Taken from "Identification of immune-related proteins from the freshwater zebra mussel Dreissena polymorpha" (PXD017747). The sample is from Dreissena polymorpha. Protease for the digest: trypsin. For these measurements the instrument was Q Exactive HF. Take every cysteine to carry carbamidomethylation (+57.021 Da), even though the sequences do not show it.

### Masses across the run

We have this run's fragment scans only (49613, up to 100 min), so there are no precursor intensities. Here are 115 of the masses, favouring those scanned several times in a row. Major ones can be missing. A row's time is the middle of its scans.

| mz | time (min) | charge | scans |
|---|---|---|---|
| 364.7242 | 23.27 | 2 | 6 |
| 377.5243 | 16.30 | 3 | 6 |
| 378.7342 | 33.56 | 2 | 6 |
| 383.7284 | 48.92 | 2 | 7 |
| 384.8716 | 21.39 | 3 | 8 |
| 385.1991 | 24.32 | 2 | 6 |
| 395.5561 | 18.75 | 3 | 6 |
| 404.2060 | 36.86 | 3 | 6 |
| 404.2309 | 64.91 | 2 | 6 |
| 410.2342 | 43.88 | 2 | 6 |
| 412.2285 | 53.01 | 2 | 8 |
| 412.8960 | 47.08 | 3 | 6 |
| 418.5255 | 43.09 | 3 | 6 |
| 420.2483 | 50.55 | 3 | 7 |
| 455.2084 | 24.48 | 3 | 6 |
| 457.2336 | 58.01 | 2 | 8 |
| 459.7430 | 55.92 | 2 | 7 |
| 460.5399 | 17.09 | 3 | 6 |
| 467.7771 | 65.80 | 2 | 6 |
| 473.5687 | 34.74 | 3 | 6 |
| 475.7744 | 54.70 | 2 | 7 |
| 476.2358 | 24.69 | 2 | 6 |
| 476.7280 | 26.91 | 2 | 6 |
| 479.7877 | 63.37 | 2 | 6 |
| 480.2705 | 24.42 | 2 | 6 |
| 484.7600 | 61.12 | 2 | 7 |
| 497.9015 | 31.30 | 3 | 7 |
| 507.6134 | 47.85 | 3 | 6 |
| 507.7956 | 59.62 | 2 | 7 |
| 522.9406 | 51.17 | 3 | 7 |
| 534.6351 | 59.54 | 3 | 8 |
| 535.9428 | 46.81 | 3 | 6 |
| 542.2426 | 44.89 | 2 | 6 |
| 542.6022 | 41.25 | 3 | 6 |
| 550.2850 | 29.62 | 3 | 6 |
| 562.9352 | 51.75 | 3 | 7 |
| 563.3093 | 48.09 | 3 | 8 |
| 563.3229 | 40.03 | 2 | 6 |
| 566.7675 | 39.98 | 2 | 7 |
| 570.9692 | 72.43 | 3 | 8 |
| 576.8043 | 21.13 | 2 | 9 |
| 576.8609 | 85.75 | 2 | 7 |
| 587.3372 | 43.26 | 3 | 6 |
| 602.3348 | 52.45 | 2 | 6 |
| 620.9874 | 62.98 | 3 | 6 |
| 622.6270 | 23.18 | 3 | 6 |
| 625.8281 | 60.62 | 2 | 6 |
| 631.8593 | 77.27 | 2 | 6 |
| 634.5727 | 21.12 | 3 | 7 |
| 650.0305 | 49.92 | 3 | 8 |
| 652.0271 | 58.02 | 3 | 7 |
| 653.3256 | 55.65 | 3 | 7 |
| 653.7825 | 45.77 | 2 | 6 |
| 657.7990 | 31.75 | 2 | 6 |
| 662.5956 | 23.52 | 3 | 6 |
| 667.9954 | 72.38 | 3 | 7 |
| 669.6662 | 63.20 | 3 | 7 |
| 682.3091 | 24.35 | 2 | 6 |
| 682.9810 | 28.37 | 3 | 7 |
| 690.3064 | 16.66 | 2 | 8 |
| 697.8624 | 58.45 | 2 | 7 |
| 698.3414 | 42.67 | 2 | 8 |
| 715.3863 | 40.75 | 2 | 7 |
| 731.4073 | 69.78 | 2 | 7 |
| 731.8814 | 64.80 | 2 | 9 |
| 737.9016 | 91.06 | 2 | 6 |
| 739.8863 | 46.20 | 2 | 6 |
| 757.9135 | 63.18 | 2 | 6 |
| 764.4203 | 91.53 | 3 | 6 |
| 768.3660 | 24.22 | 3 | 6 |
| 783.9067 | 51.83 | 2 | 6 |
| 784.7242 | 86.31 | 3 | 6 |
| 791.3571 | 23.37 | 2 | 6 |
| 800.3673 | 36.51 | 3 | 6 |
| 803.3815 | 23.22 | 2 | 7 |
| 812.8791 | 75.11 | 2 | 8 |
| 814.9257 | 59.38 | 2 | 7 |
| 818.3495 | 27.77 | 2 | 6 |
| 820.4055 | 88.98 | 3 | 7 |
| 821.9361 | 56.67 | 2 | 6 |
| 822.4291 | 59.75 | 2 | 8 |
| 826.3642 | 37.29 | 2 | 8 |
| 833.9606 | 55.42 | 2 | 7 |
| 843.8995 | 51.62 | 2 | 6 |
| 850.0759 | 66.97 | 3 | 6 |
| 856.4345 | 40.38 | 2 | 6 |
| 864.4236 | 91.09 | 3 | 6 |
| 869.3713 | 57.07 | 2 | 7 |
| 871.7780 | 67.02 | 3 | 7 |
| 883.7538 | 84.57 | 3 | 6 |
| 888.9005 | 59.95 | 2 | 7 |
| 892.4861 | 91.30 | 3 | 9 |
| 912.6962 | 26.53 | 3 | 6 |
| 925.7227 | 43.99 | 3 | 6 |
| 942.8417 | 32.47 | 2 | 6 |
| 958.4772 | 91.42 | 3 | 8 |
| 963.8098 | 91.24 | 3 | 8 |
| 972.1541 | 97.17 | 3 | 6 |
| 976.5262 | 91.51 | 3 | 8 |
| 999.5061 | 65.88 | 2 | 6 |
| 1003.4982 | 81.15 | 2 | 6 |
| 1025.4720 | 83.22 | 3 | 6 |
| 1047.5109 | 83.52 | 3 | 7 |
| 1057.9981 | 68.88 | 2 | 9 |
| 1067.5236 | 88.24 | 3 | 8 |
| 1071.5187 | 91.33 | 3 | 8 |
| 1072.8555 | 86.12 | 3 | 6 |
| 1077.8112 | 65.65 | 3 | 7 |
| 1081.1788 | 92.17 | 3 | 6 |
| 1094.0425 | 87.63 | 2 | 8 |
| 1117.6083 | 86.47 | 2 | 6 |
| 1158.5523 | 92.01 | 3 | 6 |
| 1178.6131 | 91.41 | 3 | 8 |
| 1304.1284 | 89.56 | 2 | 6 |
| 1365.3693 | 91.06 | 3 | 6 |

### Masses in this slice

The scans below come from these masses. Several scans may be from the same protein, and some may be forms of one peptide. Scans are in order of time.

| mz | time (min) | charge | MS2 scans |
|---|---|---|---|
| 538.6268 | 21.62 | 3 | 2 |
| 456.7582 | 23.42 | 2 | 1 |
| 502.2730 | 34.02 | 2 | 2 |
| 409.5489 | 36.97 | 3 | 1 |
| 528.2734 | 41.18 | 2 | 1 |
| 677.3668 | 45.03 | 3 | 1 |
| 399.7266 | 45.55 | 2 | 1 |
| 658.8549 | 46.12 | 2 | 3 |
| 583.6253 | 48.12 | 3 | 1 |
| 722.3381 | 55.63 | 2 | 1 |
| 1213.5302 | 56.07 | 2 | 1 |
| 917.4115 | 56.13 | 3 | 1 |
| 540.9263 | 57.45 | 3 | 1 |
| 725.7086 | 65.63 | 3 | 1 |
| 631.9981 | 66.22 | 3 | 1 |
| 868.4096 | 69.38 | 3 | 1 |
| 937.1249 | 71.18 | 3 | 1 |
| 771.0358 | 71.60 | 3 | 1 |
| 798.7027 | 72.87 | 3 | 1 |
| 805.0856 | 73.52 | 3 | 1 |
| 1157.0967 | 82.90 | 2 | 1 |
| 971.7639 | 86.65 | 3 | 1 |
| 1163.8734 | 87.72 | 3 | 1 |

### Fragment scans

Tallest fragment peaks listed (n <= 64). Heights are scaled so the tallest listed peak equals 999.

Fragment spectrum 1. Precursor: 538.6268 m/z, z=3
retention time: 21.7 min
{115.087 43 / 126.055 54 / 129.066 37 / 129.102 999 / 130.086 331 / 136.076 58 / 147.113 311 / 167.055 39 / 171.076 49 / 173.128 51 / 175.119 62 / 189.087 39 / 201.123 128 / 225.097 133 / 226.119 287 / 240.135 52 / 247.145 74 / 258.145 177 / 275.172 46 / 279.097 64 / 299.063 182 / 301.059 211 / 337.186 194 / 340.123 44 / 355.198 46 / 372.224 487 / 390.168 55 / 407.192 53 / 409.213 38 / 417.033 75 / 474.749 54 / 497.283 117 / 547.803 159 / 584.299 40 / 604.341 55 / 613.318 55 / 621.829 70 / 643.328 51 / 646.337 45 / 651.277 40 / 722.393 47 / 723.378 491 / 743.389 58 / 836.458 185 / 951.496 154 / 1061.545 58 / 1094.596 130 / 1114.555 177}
Peak assignments: 147.113 y1 +K, 275.172 y2 +Q, 372.224 y3 +P, 584.299 y5 +PD, 1094.596 y9, 547.803 y9++, 604.341 y10++ +L, 743.389 y12++ +YD, 407.192 b3 +KYD, 621.829 b10++, 129.102 y1-H2O, 130.086 y1-NH3, 258.145 y2-NH3, 355.198 y3-NH3, 722.393 y6-H2O, 723.378 y6-NH3, 390.168 b3-NH3, 613.318 b10-NH3++, 226.119 int PQ, 279.097 int YD, 497.283 int KRPD, 136.076 imm(Y)
Candidate: KYDLPEKRPDPQK
Estimated probability: 99%

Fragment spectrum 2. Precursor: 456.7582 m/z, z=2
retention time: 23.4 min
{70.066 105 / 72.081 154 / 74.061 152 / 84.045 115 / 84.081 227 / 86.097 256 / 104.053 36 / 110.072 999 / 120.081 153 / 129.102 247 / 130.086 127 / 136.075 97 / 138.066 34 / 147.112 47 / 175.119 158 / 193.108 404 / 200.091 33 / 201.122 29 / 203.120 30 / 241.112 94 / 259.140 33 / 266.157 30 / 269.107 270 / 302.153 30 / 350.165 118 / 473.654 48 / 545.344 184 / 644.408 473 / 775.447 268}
Peak assignments: 175.119 y1 +R, 545.344 y5, 644.408 y6 +V, 775.447 y7 +M, 269.107 b2 +HM, 259.140 y2-NH3, 350.165 b3-H2O, 241.112 a2, 201.122 int VT, 302.153 int MVA, 72.081 imm(V), 74.061 imm(T), 104.053 imm(M), 110.072 imm(H)
Candidate: HMVAVVTR
Estimated probability: 85%
Next best: something else (15%)

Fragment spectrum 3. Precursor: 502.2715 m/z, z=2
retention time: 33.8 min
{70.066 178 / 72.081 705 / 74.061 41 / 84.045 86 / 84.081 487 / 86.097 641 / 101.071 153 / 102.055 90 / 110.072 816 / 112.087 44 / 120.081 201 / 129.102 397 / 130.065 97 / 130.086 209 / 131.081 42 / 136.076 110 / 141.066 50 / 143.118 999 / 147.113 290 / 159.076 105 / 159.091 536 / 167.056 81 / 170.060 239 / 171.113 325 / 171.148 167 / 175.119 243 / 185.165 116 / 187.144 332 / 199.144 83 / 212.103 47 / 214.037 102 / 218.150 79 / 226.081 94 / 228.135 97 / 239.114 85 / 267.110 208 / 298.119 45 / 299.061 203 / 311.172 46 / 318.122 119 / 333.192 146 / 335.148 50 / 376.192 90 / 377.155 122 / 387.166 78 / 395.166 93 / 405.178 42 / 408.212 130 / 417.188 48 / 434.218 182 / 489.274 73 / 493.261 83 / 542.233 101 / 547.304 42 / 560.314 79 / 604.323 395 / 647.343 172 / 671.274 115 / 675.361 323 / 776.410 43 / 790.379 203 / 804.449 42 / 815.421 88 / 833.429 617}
Peak assignments: 175.119 y1 +R, 335.148 y2 +C, 434.218 y3 +V, 547.304 y4 +I, 604.323 y5 +G, 675.361 y6 +A, 776.410 y7 +T, 833.429 y8 +G, 171.113 b2 +AV, 228.135 b3 +G, 318.122 y2-NH3, 417.188 y3-NH3, 815.421 y8-H2O, 408.212 y8-H2O++, 311.172 b4-H2O, 143.118 a2, 493.261 precursor-H2O++, 131.081 int GT-CO, 141.066 int GT-H2O, 159.076 int GT, 72.081 imm(V), 74.061 imm(T), 86.097 imm(L/I), 112.087 imm(R-NH3)
Candidate: AVGTAGIVCR
Estimated probability: 99%

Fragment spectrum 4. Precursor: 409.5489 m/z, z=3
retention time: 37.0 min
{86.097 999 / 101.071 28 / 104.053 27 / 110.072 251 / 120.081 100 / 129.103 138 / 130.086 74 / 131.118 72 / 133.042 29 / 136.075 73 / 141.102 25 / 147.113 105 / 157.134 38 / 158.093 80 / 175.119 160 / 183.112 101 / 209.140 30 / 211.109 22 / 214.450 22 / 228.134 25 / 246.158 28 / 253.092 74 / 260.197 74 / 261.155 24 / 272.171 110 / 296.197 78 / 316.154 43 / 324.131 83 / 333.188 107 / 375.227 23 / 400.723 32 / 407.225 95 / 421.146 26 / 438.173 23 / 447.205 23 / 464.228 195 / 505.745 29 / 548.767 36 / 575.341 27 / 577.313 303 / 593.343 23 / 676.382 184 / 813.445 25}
Peak assignments: 175.119 y1 +R, 333.188 y3 +GT, 464.228 y4 +M, 577.313 y5 +I, 676.382 y6 +V, 813.445 y7 +H, 407.225 y7++, 228.134 b2 +LN, 158.093 y1-NH3, 447.205 y4-NH3, 548.767 y10-NH3++, 211.109 b2-NH3, 253.092 int DH, 324.131 int ADH, 438.173 int NADH, 86.097 imm(L/I), 104.053 imm(M), 110.072 imm(H)
Candidate: LNADHVIMGTR
Estimated probability: 99%

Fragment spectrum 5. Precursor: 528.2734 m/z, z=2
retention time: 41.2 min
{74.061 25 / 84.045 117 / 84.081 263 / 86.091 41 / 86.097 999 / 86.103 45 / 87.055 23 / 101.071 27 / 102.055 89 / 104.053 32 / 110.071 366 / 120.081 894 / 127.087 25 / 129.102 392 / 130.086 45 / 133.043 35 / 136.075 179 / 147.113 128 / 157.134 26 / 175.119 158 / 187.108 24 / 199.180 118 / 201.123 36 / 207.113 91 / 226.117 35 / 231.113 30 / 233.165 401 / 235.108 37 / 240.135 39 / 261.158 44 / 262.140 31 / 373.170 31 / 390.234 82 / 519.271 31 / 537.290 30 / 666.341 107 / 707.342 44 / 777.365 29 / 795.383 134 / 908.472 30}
Peak assignments: 147.113 y1 +K, 262.140 y2 +D, 390.234 y3 +K, 519.271 y4 +E, 666.341 y5 +F, 795.383 y6 +E, 908.472 y7 +L, 261.158 b2 +FL, 129.102 y1-H2O, 130.086 y1-NH3, 777.365 y6-H2O, 233.165 a2, 373.170 int EKD, 84.045 imm(E-H2O), 84.081 imm(K-NH3), 86.097 imm(L/I), 102.055 imm(E), 120.081 imm(F)
Candidate: FLEFEKDK
Estimated probability: 99%

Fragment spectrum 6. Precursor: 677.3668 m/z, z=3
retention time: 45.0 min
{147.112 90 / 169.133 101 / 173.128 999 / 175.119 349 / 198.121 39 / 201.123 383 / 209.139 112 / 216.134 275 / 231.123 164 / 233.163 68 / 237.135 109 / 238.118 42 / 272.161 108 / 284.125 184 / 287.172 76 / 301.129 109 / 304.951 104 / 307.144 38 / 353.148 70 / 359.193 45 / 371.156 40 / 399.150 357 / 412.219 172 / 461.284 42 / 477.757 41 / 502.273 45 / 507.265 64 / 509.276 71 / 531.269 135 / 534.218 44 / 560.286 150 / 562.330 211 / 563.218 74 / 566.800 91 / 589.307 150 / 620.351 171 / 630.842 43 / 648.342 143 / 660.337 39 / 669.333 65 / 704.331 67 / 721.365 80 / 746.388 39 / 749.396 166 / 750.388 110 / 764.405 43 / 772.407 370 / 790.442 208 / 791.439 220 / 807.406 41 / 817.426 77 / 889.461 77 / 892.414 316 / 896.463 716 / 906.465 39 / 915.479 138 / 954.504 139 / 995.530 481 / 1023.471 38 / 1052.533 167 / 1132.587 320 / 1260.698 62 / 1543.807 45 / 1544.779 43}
Peak assignments: 175.119 y1 +R, 507.265 y4 +NAF, 620.351 y5 +I, 749.396 y6 +E, 896.463 y7 +F, 995.530 y8 +V, 1132.587 y9 +H, 566.800 y9++, 1260.698 y10 +K, 630.842 y10++, 1543.807 y13 +PAD, 772.407 y13++, 915.479 y16++ +ASK, 201.123 b2 +SI, 272.161 b3 +A, 359.193 b4 +S, 509.276 b10-H2O++, 173.128 a2, 209.139 int HV-CO, 216.134 int SK, 237.135 int HV, 284.125 int PAD, 287.172 int ASK, 412.219 int KPAD, 648.342 int PADKHV
Candidate: SIASKPADKHVFEINAFR
Estimated probability: 99%

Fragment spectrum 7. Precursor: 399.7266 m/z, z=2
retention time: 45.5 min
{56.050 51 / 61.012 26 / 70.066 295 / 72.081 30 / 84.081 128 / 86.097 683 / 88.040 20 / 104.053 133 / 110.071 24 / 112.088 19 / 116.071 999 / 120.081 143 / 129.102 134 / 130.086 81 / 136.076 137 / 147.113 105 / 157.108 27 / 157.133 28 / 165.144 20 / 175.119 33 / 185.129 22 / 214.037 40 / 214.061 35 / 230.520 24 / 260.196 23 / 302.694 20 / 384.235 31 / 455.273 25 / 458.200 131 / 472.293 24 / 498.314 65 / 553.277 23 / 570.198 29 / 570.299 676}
Peak assignments: 116.071 y1 +P, 384.235 b3 +RNL, 455.273 b4 +A, 570.299 b5 +D, 553.277 b5-NH3, 157.133 int LA-CO, 185.129 int LA, 70.066 imm(P), 86.097 imm(L/I), 88.040 imm(D), 112.088 imm(R-NH3)
Candidate: RNLADLP
Estimated probability: 90%

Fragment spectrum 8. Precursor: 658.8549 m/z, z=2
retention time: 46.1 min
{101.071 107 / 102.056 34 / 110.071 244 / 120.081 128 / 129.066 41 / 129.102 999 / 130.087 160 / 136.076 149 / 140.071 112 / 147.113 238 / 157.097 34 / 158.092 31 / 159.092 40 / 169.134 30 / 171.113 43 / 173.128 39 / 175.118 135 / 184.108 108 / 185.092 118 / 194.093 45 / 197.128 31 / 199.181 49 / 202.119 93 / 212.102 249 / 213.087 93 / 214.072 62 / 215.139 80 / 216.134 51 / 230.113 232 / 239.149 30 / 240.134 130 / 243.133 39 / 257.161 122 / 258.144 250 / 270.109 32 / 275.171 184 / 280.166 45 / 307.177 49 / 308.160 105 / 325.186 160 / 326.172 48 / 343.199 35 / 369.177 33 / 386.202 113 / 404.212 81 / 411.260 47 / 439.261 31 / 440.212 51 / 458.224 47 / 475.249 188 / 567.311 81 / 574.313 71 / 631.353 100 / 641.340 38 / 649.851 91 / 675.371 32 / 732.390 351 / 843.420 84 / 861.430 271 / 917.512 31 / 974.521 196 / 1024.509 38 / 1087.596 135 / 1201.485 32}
Peak assignments: 147.113 y1 +K, 275.171 y2 +Q, 404.212 y3 +E, 475.249 y4 +A, 574.313 y5 +V, 675.371 y6 +T, 732.390 y7 +G, 861.430 y8 +E, 974.521 y9 +L, 1087.596 y10 +L, 230.113 b2 +QT, 343.199 b3 +L, 129.102 y1-H2O, 130.087 y1-NH3, 257.161 y2-H2O, 258.144 y2-NH3, 386.202 y3-H2O, 458.224 y4-NH3, 843.420 y8-H2O, 212.102 b2-H2O, 213.087 b2-NH3, 325.186 b3-H2O, 326.172 b3-NH3, 439.261 b4-NH3, 567.311 b5-H2O, 101.071 a1, 202.119 a2, 649.851 precursor-H2O++, 171.113 int VA, 197.128 int TL-H2O, 215.139 int TL, 243.133 int LE, 102.056 imm(E)
Candidate: QTLLEGTVAEQK
Estimated probability: 99%

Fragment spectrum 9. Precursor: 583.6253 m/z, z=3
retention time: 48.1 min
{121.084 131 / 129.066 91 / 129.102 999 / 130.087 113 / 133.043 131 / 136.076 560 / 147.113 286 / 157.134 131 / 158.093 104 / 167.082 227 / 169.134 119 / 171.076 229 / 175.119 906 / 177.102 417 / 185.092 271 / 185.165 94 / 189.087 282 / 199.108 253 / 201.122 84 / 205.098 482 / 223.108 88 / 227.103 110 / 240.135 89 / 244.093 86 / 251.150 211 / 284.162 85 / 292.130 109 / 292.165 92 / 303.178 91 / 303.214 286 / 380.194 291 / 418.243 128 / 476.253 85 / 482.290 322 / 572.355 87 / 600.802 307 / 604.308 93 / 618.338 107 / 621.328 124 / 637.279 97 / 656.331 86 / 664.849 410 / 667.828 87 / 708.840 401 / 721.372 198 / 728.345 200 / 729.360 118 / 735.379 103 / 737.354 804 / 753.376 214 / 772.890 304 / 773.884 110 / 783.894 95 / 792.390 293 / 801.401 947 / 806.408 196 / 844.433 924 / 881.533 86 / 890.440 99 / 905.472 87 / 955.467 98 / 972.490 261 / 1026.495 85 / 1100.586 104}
Peak assignments: 147.113 y1 +K, 303.214 y2 +R, 418.243 y3 +D, 482.290 y7++, 621.328 y9++ +YD, 664.849 y10++ +S, 772.890 y12++ +SE, 801.401 y13++ +G, 205.098 b2 +FG, 292.130 b3 +S, 129.102 y1-H2O, 130.087 y1-NH3, 656.331 y10-NH3++, 792.390 y13-H2O++, 177.102 a2, 136.076 imm(Y)
Candidate: FGSESYDIYRLDRK
Estimated probability: 99%

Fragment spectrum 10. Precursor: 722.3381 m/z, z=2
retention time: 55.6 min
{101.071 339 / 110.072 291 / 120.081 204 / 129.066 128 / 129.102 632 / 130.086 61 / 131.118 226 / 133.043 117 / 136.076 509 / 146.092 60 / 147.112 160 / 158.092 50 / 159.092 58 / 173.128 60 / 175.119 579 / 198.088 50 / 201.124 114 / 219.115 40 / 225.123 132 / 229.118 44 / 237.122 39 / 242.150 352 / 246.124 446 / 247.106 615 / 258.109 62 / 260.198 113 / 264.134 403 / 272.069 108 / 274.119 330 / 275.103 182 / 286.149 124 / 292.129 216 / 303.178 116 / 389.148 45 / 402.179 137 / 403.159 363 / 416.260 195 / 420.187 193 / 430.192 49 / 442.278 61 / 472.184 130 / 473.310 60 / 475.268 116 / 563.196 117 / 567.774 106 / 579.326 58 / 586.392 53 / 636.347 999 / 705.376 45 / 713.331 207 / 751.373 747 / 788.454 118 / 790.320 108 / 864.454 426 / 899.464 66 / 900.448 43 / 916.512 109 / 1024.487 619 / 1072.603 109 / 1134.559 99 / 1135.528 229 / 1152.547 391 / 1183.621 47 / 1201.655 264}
Peak assignments: 175.119 y1 +R, 303.178 y2 +Q, 416.260 y3 +L, 579.326 y4 +Y, 636.347 y5 +G, 751.373 y6 +D, 864.454 y7 +L, 1024.487 y8 +C, 1152.547 y9 +Q, 292.129 b2 +QY, 420.187 b3 +Q, 158.092 y1-NH3, 286.149 y2-NH3, 1135.528 y9-NH3, 567.774 y9-H2O++, 274.119 b2-H2O, 275.103 b2-NH3, 402.179 b3-H2O, 403.159 b3-NH3, 563.196 b4-NH3, 790.320 b6-H2O, 101.071 a1, 264.134 a2, 713.331 precursor-H2O++, 201.124 int LD-CO, 229.118 int LD, 242.150 int LQ, 389.148 int CLD, 133.043 imm(C(cam)), 136.076 imm(Y)
Candidate: QYQCLDGYLQR
Estimated probability: 99%

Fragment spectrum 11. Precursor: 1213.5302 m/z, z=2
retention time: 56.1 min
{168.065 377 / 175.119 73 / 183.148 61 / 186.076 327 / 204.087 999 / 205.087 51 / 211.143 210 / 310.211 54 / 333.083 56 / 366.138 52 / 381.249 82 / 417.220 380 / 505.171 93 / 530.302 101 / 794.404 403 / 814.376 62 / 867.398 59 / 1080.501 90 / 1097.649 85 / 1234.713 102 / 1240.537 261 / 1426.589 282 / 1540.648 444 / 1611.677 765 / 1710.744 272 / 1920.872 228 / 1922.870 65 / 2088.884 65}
Peak assignments: 175.119 y1 +R, 417.220 y4 +GAN, 530.302 y5 +I, 794.404 y7 +YT, 1080.501 y11, 1240.537 y12 +C, 1426.589 y14 +GE, 1540.648 y15 +N, 1611.677 y16 +A, 1710.744 y17 +V, 1920.872 y19 +PL, 505.171 b5, 814.376 b8 +PLV, 867.398 b9-H2O, 183.148 int PL-CO, 211.143 int PL, 310.211 int PLV, 333.083 int CGD, 381.249 int PLVA
Candidate: ACGDTPLVANGECGGGDYTIGANR at M+1
Estimated probability: 90%

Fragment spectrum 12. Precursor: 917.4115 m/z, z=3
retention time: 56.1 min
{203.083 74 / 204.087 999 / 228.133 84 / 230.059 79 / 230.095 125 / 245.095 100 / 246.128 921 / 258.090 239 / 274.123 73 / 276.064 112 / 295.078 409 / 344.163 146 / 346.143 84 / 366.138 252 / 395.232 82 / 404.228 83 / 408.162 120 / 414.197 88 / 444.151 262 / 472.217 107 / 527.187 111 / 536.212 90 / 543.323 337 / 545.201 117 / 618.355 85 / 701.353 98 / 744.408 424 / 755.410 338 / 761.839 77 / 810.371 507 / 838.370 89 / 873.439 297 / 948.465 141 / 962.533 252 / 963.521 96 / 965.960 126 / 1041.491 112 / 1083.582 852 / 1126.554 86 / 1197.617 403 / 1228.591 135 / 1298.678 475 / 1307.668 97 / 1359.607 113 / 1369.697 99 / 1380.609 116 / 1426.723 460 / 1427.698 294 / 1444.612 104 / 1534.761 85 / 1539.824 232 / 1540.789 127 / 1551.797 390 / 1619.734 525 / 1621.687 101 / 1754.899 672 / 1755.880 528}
Peak assignments: 404.228 y4, 618.355 y6 +TL, 755.410 y7 +H, 1041.491 y11, 1359.607 y14 +GTC, 761.839 y15++ +Y, 1619.734 y16 +P, 810.371 y16++, 965.960 y19++ +PTI, 274.123 b2 +CI, 246.128 a2, 545.201 int PCGET
Candidate: CIPCGETPTIPYGTCGGGDHTLGATR at M+2
Estimated probability: 90%

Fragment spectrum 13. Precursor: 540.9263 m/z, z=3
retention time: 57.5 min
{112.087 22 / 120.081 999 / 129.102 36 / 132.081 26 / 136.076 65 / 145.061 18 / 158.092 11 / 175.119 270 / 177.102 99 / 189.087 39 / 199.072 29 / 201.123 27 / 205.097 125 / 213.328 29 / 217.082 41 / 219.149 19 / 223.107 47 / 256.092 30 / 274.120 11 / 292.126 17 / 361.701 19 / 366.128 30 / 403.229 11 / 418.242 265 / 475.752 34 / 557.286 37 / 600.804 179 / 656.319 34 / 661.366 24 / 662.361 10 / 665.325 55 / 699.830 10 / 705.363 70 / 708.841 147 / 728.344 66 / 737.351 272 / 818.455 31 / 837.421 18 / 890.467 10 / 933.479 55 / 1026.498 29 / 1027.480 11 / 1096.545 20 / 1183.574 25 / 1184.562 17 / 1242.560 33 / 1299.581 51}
Compared with scan 9, the neutral mass is about 128.10 Da lighter. The peaks in common include that scan's b2 and b3. Moved by the same mass, divided by the ion's charge: scan 9's y2 to 175.119 (y1 here), y7++ to 418.242 (y6++ here), y9++ to 557.286 (y8++ here), y10++ to 600.804 (y9++ here), y12++ to 708.841 (y11++ here).
Peak assignments: 175.119 y1 +R, 403.229 y3 +LD, 361.701 y5++ +YR, 418.242 y6++ +I, 475.752 y7++ +D, 557.286 y8++ +Y, 600.804 y9++ +S, 665.325 y10++ +E, 708.841 y11++ +S, 737.351 y12++ +G, 205.097 b2 +FG, 292.126 b3 +S, 158.092 y1-NH3, 705.363 y5-NH3, 818.455 y6-NH3, 933.479 y7-NH3, 1096.545 y8-NH3, 1183.574 y9-NH3, 656.319 y10-H2O++, 699.830 y11-H2O++, 728.344 y12-H2O++, 274.120 b3-H2O, 177.102 a2, 145.061 int GS, 189.087 int SE-CO, 199.072 int SE-H2O, 217.082 int SE, 366.128 int SYD, 112.087 imm(R-NH3), 120.081 imm(F), 136.076 imm(Y)
Candidate: FGSESYDIYRLDR
Estimated probability: 99%

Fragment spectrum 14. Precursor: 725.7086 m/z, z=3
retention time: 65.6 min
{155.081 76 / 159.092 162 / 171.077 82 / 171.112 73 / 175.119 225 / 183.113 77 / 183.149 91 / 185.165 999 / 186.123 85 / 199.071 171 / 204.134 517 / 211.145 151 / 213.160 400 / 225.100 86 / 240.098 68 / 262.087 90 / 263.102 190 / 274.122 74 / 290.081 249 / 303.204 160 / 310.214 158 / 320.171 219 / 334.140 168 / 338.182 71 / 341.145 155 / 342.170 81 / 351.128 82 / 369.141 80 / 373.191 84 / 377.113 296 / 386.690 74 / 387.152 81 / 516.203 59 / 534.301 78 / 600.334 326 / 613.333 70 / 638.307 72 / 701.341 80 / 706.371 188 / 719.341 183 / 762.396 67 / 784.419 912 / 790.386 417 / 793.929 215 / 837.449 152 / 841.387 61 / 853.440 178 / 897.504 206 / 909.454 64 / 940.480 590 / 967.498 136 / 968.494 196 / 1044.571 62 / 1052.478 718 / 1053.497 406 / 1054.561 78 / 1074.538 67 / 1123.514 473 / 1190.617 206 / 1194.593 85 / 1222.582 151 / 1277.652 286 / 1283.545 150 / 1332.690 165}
Peak assignments: 204.134 y2 +GK, 303.204 y3 +V, 706.371 y8, 853.440 y9 +F, 940.480 y10 +S, 1190.617 y12 +HI, 1277.652 y13 +S, 793.929 y16++ +PLV, 837.449 y17++ +S, 213.160 b2 +VL, 373.191 b3 +C, 186.123 y2-H2O, 967.498 b9-H2O, 185.165 a2, 310.214 int PLV, 320.171 int SHI-H2O, 338.182 int SHI, 377.113 int CES, 534.301 int PLVSH
Candidate: VLCESPLVSHISFTGSSAVGK
Estimated probability: 99%

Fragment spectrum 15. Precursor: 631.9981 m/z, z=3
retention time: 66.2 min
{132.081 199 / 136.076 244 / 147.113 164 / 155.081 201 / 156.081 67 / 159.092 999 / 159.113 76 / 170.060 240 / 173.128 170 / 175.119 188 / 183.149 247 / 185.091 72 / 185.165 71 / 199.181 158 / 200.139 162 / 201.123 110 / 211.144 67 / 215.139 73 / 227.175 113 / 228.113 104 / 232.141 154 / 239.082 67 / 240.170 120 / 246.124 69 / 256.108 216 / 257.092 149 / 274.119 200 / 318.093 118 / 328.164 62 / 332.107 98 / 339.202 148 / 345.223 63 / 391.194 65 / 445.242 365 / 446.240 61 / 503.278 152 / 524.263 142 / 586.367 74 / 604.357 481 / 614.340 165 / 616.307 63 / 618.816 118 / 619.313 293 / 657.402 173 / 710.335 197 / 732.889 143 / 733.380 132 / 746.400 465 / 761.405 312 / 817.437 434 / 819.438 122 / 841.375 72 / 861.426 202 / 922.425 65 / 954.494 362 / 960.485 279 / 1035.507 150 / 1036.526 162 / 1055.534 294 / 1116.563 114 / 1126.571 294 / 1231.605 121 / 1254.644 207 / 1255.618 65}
Peak assignments: 175.119 y1 +R, 232.141 y2 +G, 345.223 y3 +I, 586.367 y5 +LQ, 657.402 y6 +A, 817.437 y7 +C, 954.494 y8 +H, 1055.534 y9 +T, 1126.571 y10 +A, 1254.644 y11 +Q, 732.889 y13++ +PI, 761.405 y14++ +G, 274.119 b2 +WS, 618.816 y11-H2O++, 619.313 y11-NH3++, 256.108 b2-H2O, 246.124 a2, 339.202 int PIQ, 159.092 imm(W)
Candidate: WSVGPIQATHCALQIGR
Estimated probability: 99%

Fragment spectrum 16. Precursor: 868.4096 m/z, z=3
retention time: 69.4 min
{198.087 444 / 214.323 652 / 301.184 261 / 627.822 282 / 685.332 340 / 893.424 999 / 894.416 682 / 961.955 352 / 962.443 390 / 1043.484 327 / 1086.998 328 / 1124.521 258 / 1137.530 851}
Peak assignments: 627.822 y9++, 685.332 y10++ +D, 893.424 y14++, 961.955 y15++ +H, 1043.484 y16++ +Y, 1086.998 y17++ +S, 1137.530 y18++ +T, 1124.521 y8-NH3, 198.087 b3-H2O
Candidate: GTGLTSYHGLMDDLYVYQCRPR at M+1
Estimated probability: 90%

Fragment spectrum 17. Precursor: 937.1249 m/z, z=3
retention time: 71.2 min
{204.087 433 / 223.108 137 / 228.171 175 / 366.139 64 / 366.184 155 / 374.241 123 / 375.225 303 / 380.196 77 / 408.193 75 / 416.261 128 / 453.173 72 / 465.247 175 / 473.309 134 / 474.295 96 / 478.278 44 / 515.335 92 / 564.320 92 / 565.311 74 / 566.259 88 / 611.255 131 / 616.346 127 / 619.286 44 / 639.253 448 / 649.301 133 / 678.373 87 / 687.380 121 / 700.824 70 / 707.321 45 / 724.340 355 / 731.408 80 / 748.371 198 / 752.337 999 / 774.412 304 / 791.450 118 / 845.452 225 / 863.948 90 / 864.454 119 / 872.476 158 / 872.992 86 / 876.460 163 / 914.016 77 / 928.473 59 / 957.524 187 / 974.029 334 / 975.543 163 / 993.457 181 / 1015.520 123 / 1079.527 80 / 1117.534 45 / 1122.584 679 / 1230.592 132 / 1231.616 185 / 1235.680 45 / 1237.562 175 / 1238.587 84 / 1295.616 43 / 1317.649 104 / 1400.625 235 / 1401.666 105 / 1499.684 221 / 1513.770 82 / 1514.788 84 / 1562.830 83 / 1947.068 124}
Peak assignments: -
Candidate: not identified

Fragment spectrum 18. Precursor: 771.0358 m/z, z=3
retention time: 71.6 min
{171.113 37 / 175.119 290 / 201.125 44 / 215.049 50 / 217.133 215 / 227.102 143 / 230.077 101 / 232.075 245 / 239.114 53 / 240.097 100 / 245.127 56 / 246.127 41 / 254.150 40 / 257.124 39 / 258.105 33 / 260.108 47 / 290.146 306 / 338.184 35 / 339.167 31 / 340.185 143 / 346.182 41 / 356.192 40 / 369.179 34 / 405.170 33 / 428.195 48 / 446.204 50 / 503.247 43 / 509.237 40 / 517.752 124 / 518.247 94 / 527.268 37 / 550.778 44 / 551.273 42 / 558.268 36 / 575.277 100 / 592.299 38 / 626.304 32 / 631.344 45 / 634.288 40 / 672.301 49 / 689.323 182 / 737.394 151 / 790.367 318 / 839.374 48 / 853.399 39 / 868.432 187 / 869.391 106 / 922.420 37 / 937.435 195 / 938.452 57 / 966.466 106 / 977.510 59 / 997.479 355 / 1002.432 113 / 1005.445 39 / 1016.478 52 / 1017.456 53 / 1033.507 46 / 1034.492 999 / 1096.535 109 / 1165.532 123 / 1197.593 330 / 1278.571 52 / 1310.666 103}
Peak assignments: 175.119 y1 +R, 290.146 y2 +D, 405.170 y3 +D, 518.247 y4 +L, 575.277 y5 +G, 689.323 y6 +N, 790.367 y7 +T, 937.435 y8 +F, 1034.492 y9 +P, 517.752 y9++, 1165.532 y10 +M, 257.124 b2 +QQ, 356.192 b3 +V, 672.301 y6-NH3, 1016.478 y9-H2O, 1017.456 y9-NH3, 509.237 y9-NH3++, 239.114 b2-H2O, 240.097 b2-NH3, 338.184 b3-H2O, 339.167 b3-NH3, 626.304 b5-H2O, 853.399 b7-NH3, 966.466 b8-NH3, 171.113 int GL, 217.133 int PF-CO, 227.102 int PE, 245.127 int PF, 260.108 int VC, 340.185 int PEL, 503.247 int PELY, 634.288 int PELYM
Candidate: QQVCKPELYMPFTNGLDDR
Estimated probability: 99%

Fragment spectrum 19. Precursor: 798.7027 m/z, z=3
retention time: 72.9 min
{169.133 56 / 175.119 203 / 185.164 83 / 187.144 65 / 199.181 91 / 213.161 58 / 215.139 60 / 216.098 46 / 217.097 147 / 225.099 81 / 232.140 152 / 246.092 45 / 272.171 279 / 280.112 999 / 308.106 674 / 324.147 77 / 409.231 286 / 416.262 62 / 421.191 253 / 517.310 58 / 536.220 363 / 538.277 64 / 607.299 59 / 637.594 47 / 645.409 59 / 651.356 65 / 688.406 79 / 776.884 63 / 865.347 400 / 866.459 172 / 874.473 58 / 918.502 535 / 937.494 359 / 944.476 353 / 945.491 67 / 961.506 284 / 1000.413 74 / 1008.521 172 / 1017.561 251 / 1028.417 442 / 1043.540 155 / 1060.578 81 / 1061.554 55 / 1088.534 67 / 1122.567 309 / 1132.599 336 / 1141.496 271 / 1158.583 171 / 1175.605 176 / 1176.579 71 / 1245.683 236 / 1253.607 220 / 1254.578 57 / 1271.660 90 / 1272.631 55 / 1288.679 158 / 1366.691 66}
Peak assignments: 175.119 y1 +R, 272.171 y2 +P, 409.231 y3 +H, 538.277 y4 +E, 651.356 y5 +L, 937.494 y8 +ANT, 1008.521 y9 +A, 1122.567 y10 +N, 1253.607 y11 +M, 1366.691 y12 +L, 225.099 b2 +HS, 865.347 b8, 1028.417 b9 +Y, 1141.496 b10 +L, 1000.413 a9
Candidate: HSFSYDAGYLMNAANTLEHPR
Estimated probability: 99%

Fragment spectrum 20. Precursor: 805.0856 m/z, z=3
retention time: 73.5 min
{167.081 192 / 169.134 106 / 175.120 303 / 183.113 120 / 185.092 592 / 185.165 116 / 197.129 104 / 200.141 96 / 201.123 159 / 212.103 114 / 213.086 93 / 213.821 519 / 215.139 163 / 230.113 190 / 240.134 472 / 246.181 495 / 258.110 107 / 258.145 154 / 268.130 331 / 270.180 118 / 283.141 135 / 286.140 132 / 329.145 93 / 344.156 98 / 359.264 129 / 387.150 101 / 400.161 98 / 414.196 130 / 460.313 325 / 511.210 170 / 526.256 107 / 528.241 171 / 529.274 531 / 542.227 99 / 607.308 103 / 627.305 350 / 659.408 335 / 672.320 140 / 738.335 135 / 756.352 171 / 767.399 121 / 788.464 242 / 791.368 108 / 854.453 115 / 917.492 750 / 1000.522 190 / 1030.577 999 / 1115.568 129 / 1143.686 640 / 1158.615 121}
Peak assignments: 246.181 y2 +VK, 359.264 y3 +I, 460.313 y4 +T, 659.408 y6 +AQ, 917.492 y8 +EE, 1030.577 y9 +L, 1000.522 y17++, 185.092 b2 +PS, 286.140 b3 +T, 414.196 b4 +Q, 528.241 b5 +N, 627.305 b6 +V, 756.352 b7 +E, 167.081 b2-H2O, 268.130 b3-H2O, 511.210 b5-NH3, 738.335 b7-H2O, 258.145 a3, 197.129 int TI-H2O, 212.103 int TQ-H2O, 215.139 int TI, 230.113 int TQ, 258.110 int EQ, 329.145 int EAQ, 344.156 int TQN, 387.150 int EEQ
Candidate: PSTQNVEEQEKLLEEAQTIVK
Estimated probability: 99%

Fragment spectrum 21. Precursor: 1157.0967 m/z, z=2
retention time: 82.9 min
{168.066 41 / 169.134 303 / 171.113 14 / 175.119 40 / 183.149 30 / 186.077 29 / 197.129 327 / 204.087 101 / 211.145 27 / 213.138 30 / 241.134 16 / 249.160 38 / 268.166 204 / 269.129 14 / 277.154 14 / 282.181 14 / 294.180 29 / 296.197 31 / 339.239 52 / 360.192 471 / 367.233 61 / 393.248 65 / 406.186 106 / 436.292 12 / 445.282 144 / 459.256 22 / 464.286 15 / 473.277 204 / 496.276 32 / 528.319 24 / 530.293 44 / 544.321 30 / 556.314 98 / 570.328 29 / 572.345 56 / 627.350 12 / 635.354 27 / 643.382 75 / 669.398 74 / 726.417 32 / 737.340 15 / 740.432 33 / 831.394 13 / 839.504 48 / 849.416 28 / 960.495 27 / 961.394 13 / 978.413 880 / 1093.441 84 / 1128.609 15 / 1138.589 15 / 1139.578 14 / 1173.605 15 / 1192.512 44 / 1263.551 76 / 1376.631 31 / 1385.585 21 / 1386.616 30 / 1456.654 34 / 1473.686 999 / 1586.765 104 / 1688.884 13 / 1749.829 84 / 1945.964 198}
Peak assignments: 175.119 y1 +R, 406.186 y3 +AC, 978.413 y8, 1093.441 y9 +D, 1192.512 y10 +V, 1263.551 y11 +A, 1376.631 y12 +I, 1473.686 y13 +P, 737.340 y13++, 1586.765 y14 +I, 1749.829 y15 +Y, 1945.964 y17 +PV, 171.113 b2 +VA, 268.166 b3 +P, 367.233 b4 +V, 464.286 b5 +P, 726.417 b7 +VY, 839.504 b8 +I, 961.394 y8-NH3, 1456.654 y13-NH3, 339.239 a4, 436.292 a5, 169.134 int PV-CO, 183.149 int IP-CO, 197.129 int PV, 211.145 int IP, 249.160 int YI-CO, 277.154 int YI, 282.181 int PIA, 294.180 int PVP, 296.197 int VPV, 360.192 int PVY, 393.248 int PVPV, 473.277 int PVYI, 496.276 int PIAVD, 556.314 int PVPVY, 570.328 int PVYIP, 669.398 int PVPVYI
Candidate: VAPVPVYIPIAVDPTVCDACR at M+1
Estimated probability: 99%

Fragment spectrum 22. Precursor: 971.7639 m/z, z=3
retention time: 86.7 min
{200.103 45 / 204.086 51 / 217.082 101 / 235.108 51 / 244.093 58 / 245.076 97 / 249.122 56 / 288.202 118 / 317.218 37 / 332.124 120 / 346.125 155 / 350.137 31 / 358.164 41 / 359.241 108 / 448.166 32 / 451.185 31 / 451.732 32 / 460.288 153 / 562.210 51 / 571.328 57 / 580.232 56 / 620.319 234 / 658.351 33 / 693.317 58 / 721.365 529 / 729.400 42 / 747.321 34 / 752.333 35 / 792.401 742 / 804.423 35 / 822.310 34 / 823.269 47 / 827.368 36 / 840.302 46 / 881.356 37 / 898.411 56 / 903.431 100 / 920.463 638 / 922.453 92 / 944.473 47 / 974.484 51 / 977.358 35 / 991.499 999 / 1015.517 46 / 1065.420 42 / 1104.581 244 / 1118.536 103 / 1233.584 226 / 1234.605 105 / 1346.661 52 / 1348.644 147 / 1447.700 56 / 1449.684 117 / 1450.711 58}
Peak assignments: 288.202 y2 +IR, 359.241 y3 +A, 460.288 y4 +T, 620.319 y5 +C, 721.365 y6 +T, 792.401 y7 +A, 920.463 y8 +Q, 991.499 y9 +A, 1104.581 y10 +I, 1348.644 y12 +DE, 1449.684 y13 +T, 448.166 b5, 840.302 b8 +DNY, 903.431 y8-NH3, 451.732 y8-H2O++, 974.484 y9-NH3, 244.093 b3-H2O, 823.269 b8-NH3, 1065.420 b11-H2O, 200.103 int AQ, 217.082 int TD, 235.108 int YA, 245.076 int DE, 249.122 int FT, 346.125 int TDE, 451.185 int SFTD
Candidate: SSSADDNYATAFSFTDEIAQATCTAIR
Estimated probability: 99%

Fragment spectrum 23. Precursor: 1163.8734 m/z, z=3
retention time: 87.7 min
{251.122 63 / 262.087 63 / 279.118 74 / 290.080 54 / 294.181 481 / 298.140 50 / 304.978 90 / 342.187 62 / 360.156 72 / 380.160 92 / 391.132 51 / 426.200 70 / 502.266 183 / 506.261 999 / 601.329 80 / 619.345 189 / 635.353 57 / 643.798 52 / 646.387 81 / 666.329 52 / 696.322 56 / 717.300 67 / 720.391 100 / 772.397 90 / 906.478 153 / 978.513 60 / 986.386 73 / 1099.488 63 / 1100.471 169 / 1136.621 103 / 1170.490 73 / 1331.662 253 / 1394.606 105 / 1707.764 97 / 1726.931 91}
Peak assignments: 294.181 y2 +FK, 506.261 y4 +PD, 619.345 y5 +L, 720.391 y6 +T, 906.478 y7 +W, 1331.662 y11, 666.329 y11++, 279.118 b2 +MF, 380.160 b3 +T, 986.386 b8, 1170.490 b10 +LA, 601.329 y5-H2O, 251.122 a2, 262.087 int TC, 290.080 int CE, 298.140 int PEA, 342.187 int PMI, 360.156 int PDF, 426.200 int PEAQ, 502.266 int PGYLA, 717.300 int PMITCN
Candidate: MFTCEPGYLAVGNPMITCNPEAQWTLPDFK at M+2
Estimated probability: 70%
Next best: MFTCEPGYLAVGNPMITCN[+0.9840]PEAQWTLPDFK at M+1 (15%); something else (15%)

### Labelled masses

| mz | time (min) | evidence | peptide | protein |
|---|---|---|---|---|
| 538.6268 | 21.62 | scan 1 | KYDLPEKRPDPQK | EF-hand domain-containing protein (A0A9D4CHF6) |
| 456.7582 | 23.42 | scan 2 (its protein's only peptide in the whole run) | HMVAVVTR | Uncharacterized protein (A0A9D4K546) (rests on one peptide) |
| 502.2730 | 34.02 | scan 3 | AVGTAGIVCR | Uncharacterized protein (A0A9D4N6H0) |
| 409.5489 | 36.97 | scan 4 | LNADHVIMGTR | UspA domain-containing protein (A0A9D4GTN8) |
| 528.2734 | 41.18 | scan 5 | FLEFEKDK | EF-hand domain-containing protein (A0A9D4CHF6) |
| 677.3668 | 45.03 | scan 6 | SIASKPADKHVFEINAFR | Uncharacterized protein (A0A9D4FD58) |
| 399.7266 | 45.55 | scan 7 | RNLADLP | EF-hand domain-containing protein (A0A9D4CHF6) |
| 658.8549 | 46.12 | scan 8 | QTLLEGTVAEQK | Uncharacterized protein (A0A9D4QJ72) |
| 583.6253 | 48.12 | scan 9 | FGSESYDIYRLDRK | Uncharacterized protein (A0A9D4FD58) |
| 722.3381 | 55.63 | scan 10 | QYQCLDGYLQR | Uncharacterized protein (A0A9D4N6H0) |
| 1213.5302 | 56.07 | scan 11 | ACGDTPLVANGECGGGDYTIGANR at M+1 | Uncharacterized protein (A0A9D4N6H0) |
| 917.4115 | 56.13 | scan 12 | CIPCGETPTIPYGTCGGGDHTLGATR at M+2 | Uncharacterized protein (A0A9D4N6H0) |
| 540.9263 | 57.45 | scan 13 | FGSESYDIYRLDR | Uncharacterized protein (A0A9D4FD58) |
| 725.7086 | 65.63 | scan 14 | VLCESPLVSHISFTGSSAVGK | Succinate-semialdehyde dehydrogenase, mitochondrial (A0A9D4QLL3) |
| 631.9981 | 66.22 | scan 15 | WSVGPIQATHCALQIGR | Uncharacterized protein (A0A9D4N6H0) |
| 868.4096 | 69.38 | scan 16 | GTGLTSYHGLMDDLYVYQCRPR at M+1 | Uncharacterized protein (A0A9D4N6H0) |
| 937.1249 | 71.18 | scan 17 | unassigned | - |
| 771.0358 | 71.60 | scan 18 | QQVCKPELYMPFTNGLDDR | Uncharacterized protein (A0A9D4N6H0) |
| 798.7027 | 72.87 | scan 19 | HSFSYDAGYLMNAANTLEHPR | Uncharacterized protein (A0A9D4N6H0) |
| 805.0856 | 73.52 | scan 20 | PSTQNVEEQEKLLEEAQTIVK | Vacuolar protein sorting-associated protein 35 (A0A9D4L1Z8) |
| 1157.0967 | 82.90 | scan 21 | VAPVPVYIPIAVDPTVCDACR at M+1 | Uncharacterized protein (A0A9D4N6H0) |
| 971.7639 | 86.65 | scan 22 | SSSADDNYATAFSFTDEIAQATCTAIR | Uncharacterized protein (A0A9D4QJ72) |
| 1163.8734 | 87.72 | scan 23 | MFTCEPGYLAVGNPMITCNPEAQWTLPDFK at M+2 (uncertain) | Uncharacterized protein (A0A9D4N6H0) |

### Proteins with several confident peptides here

- Scans 1, 5 and 7: 3 peptides of EF-hand domain-containing protein (DPMN_051188, A0A9D4CHF6). These scans cover residues 31-43, 85-92 and 172-178 of its 178 residues.
- Scans 3, 10, 11, 12, 15, 16, 18, 19, 21 and 23: 10 peptides of Uncharacterized protein (DPMN_012695, A0A9D4N6H0). These scans cover residues 92-112, 238-248, 327-352, 577-606, 833-856, 866-875, 1059-1079, 1254-1272 and 1400-1438 of its 1446 residues.
- Scans 6, 9 and 13: 3 peptides of Uncharacterized protein (DPMN_149689, A0A9D4FD58). These scans cover residues 420-433 and 483-500 of its 532 residues.
- Scans 8 and 22: 2 peptides of Uncharacterized protein (DPMN_105942, A0A9D4QJ72). These scans cover residues 77-88 and 222-248 of its 328 residues.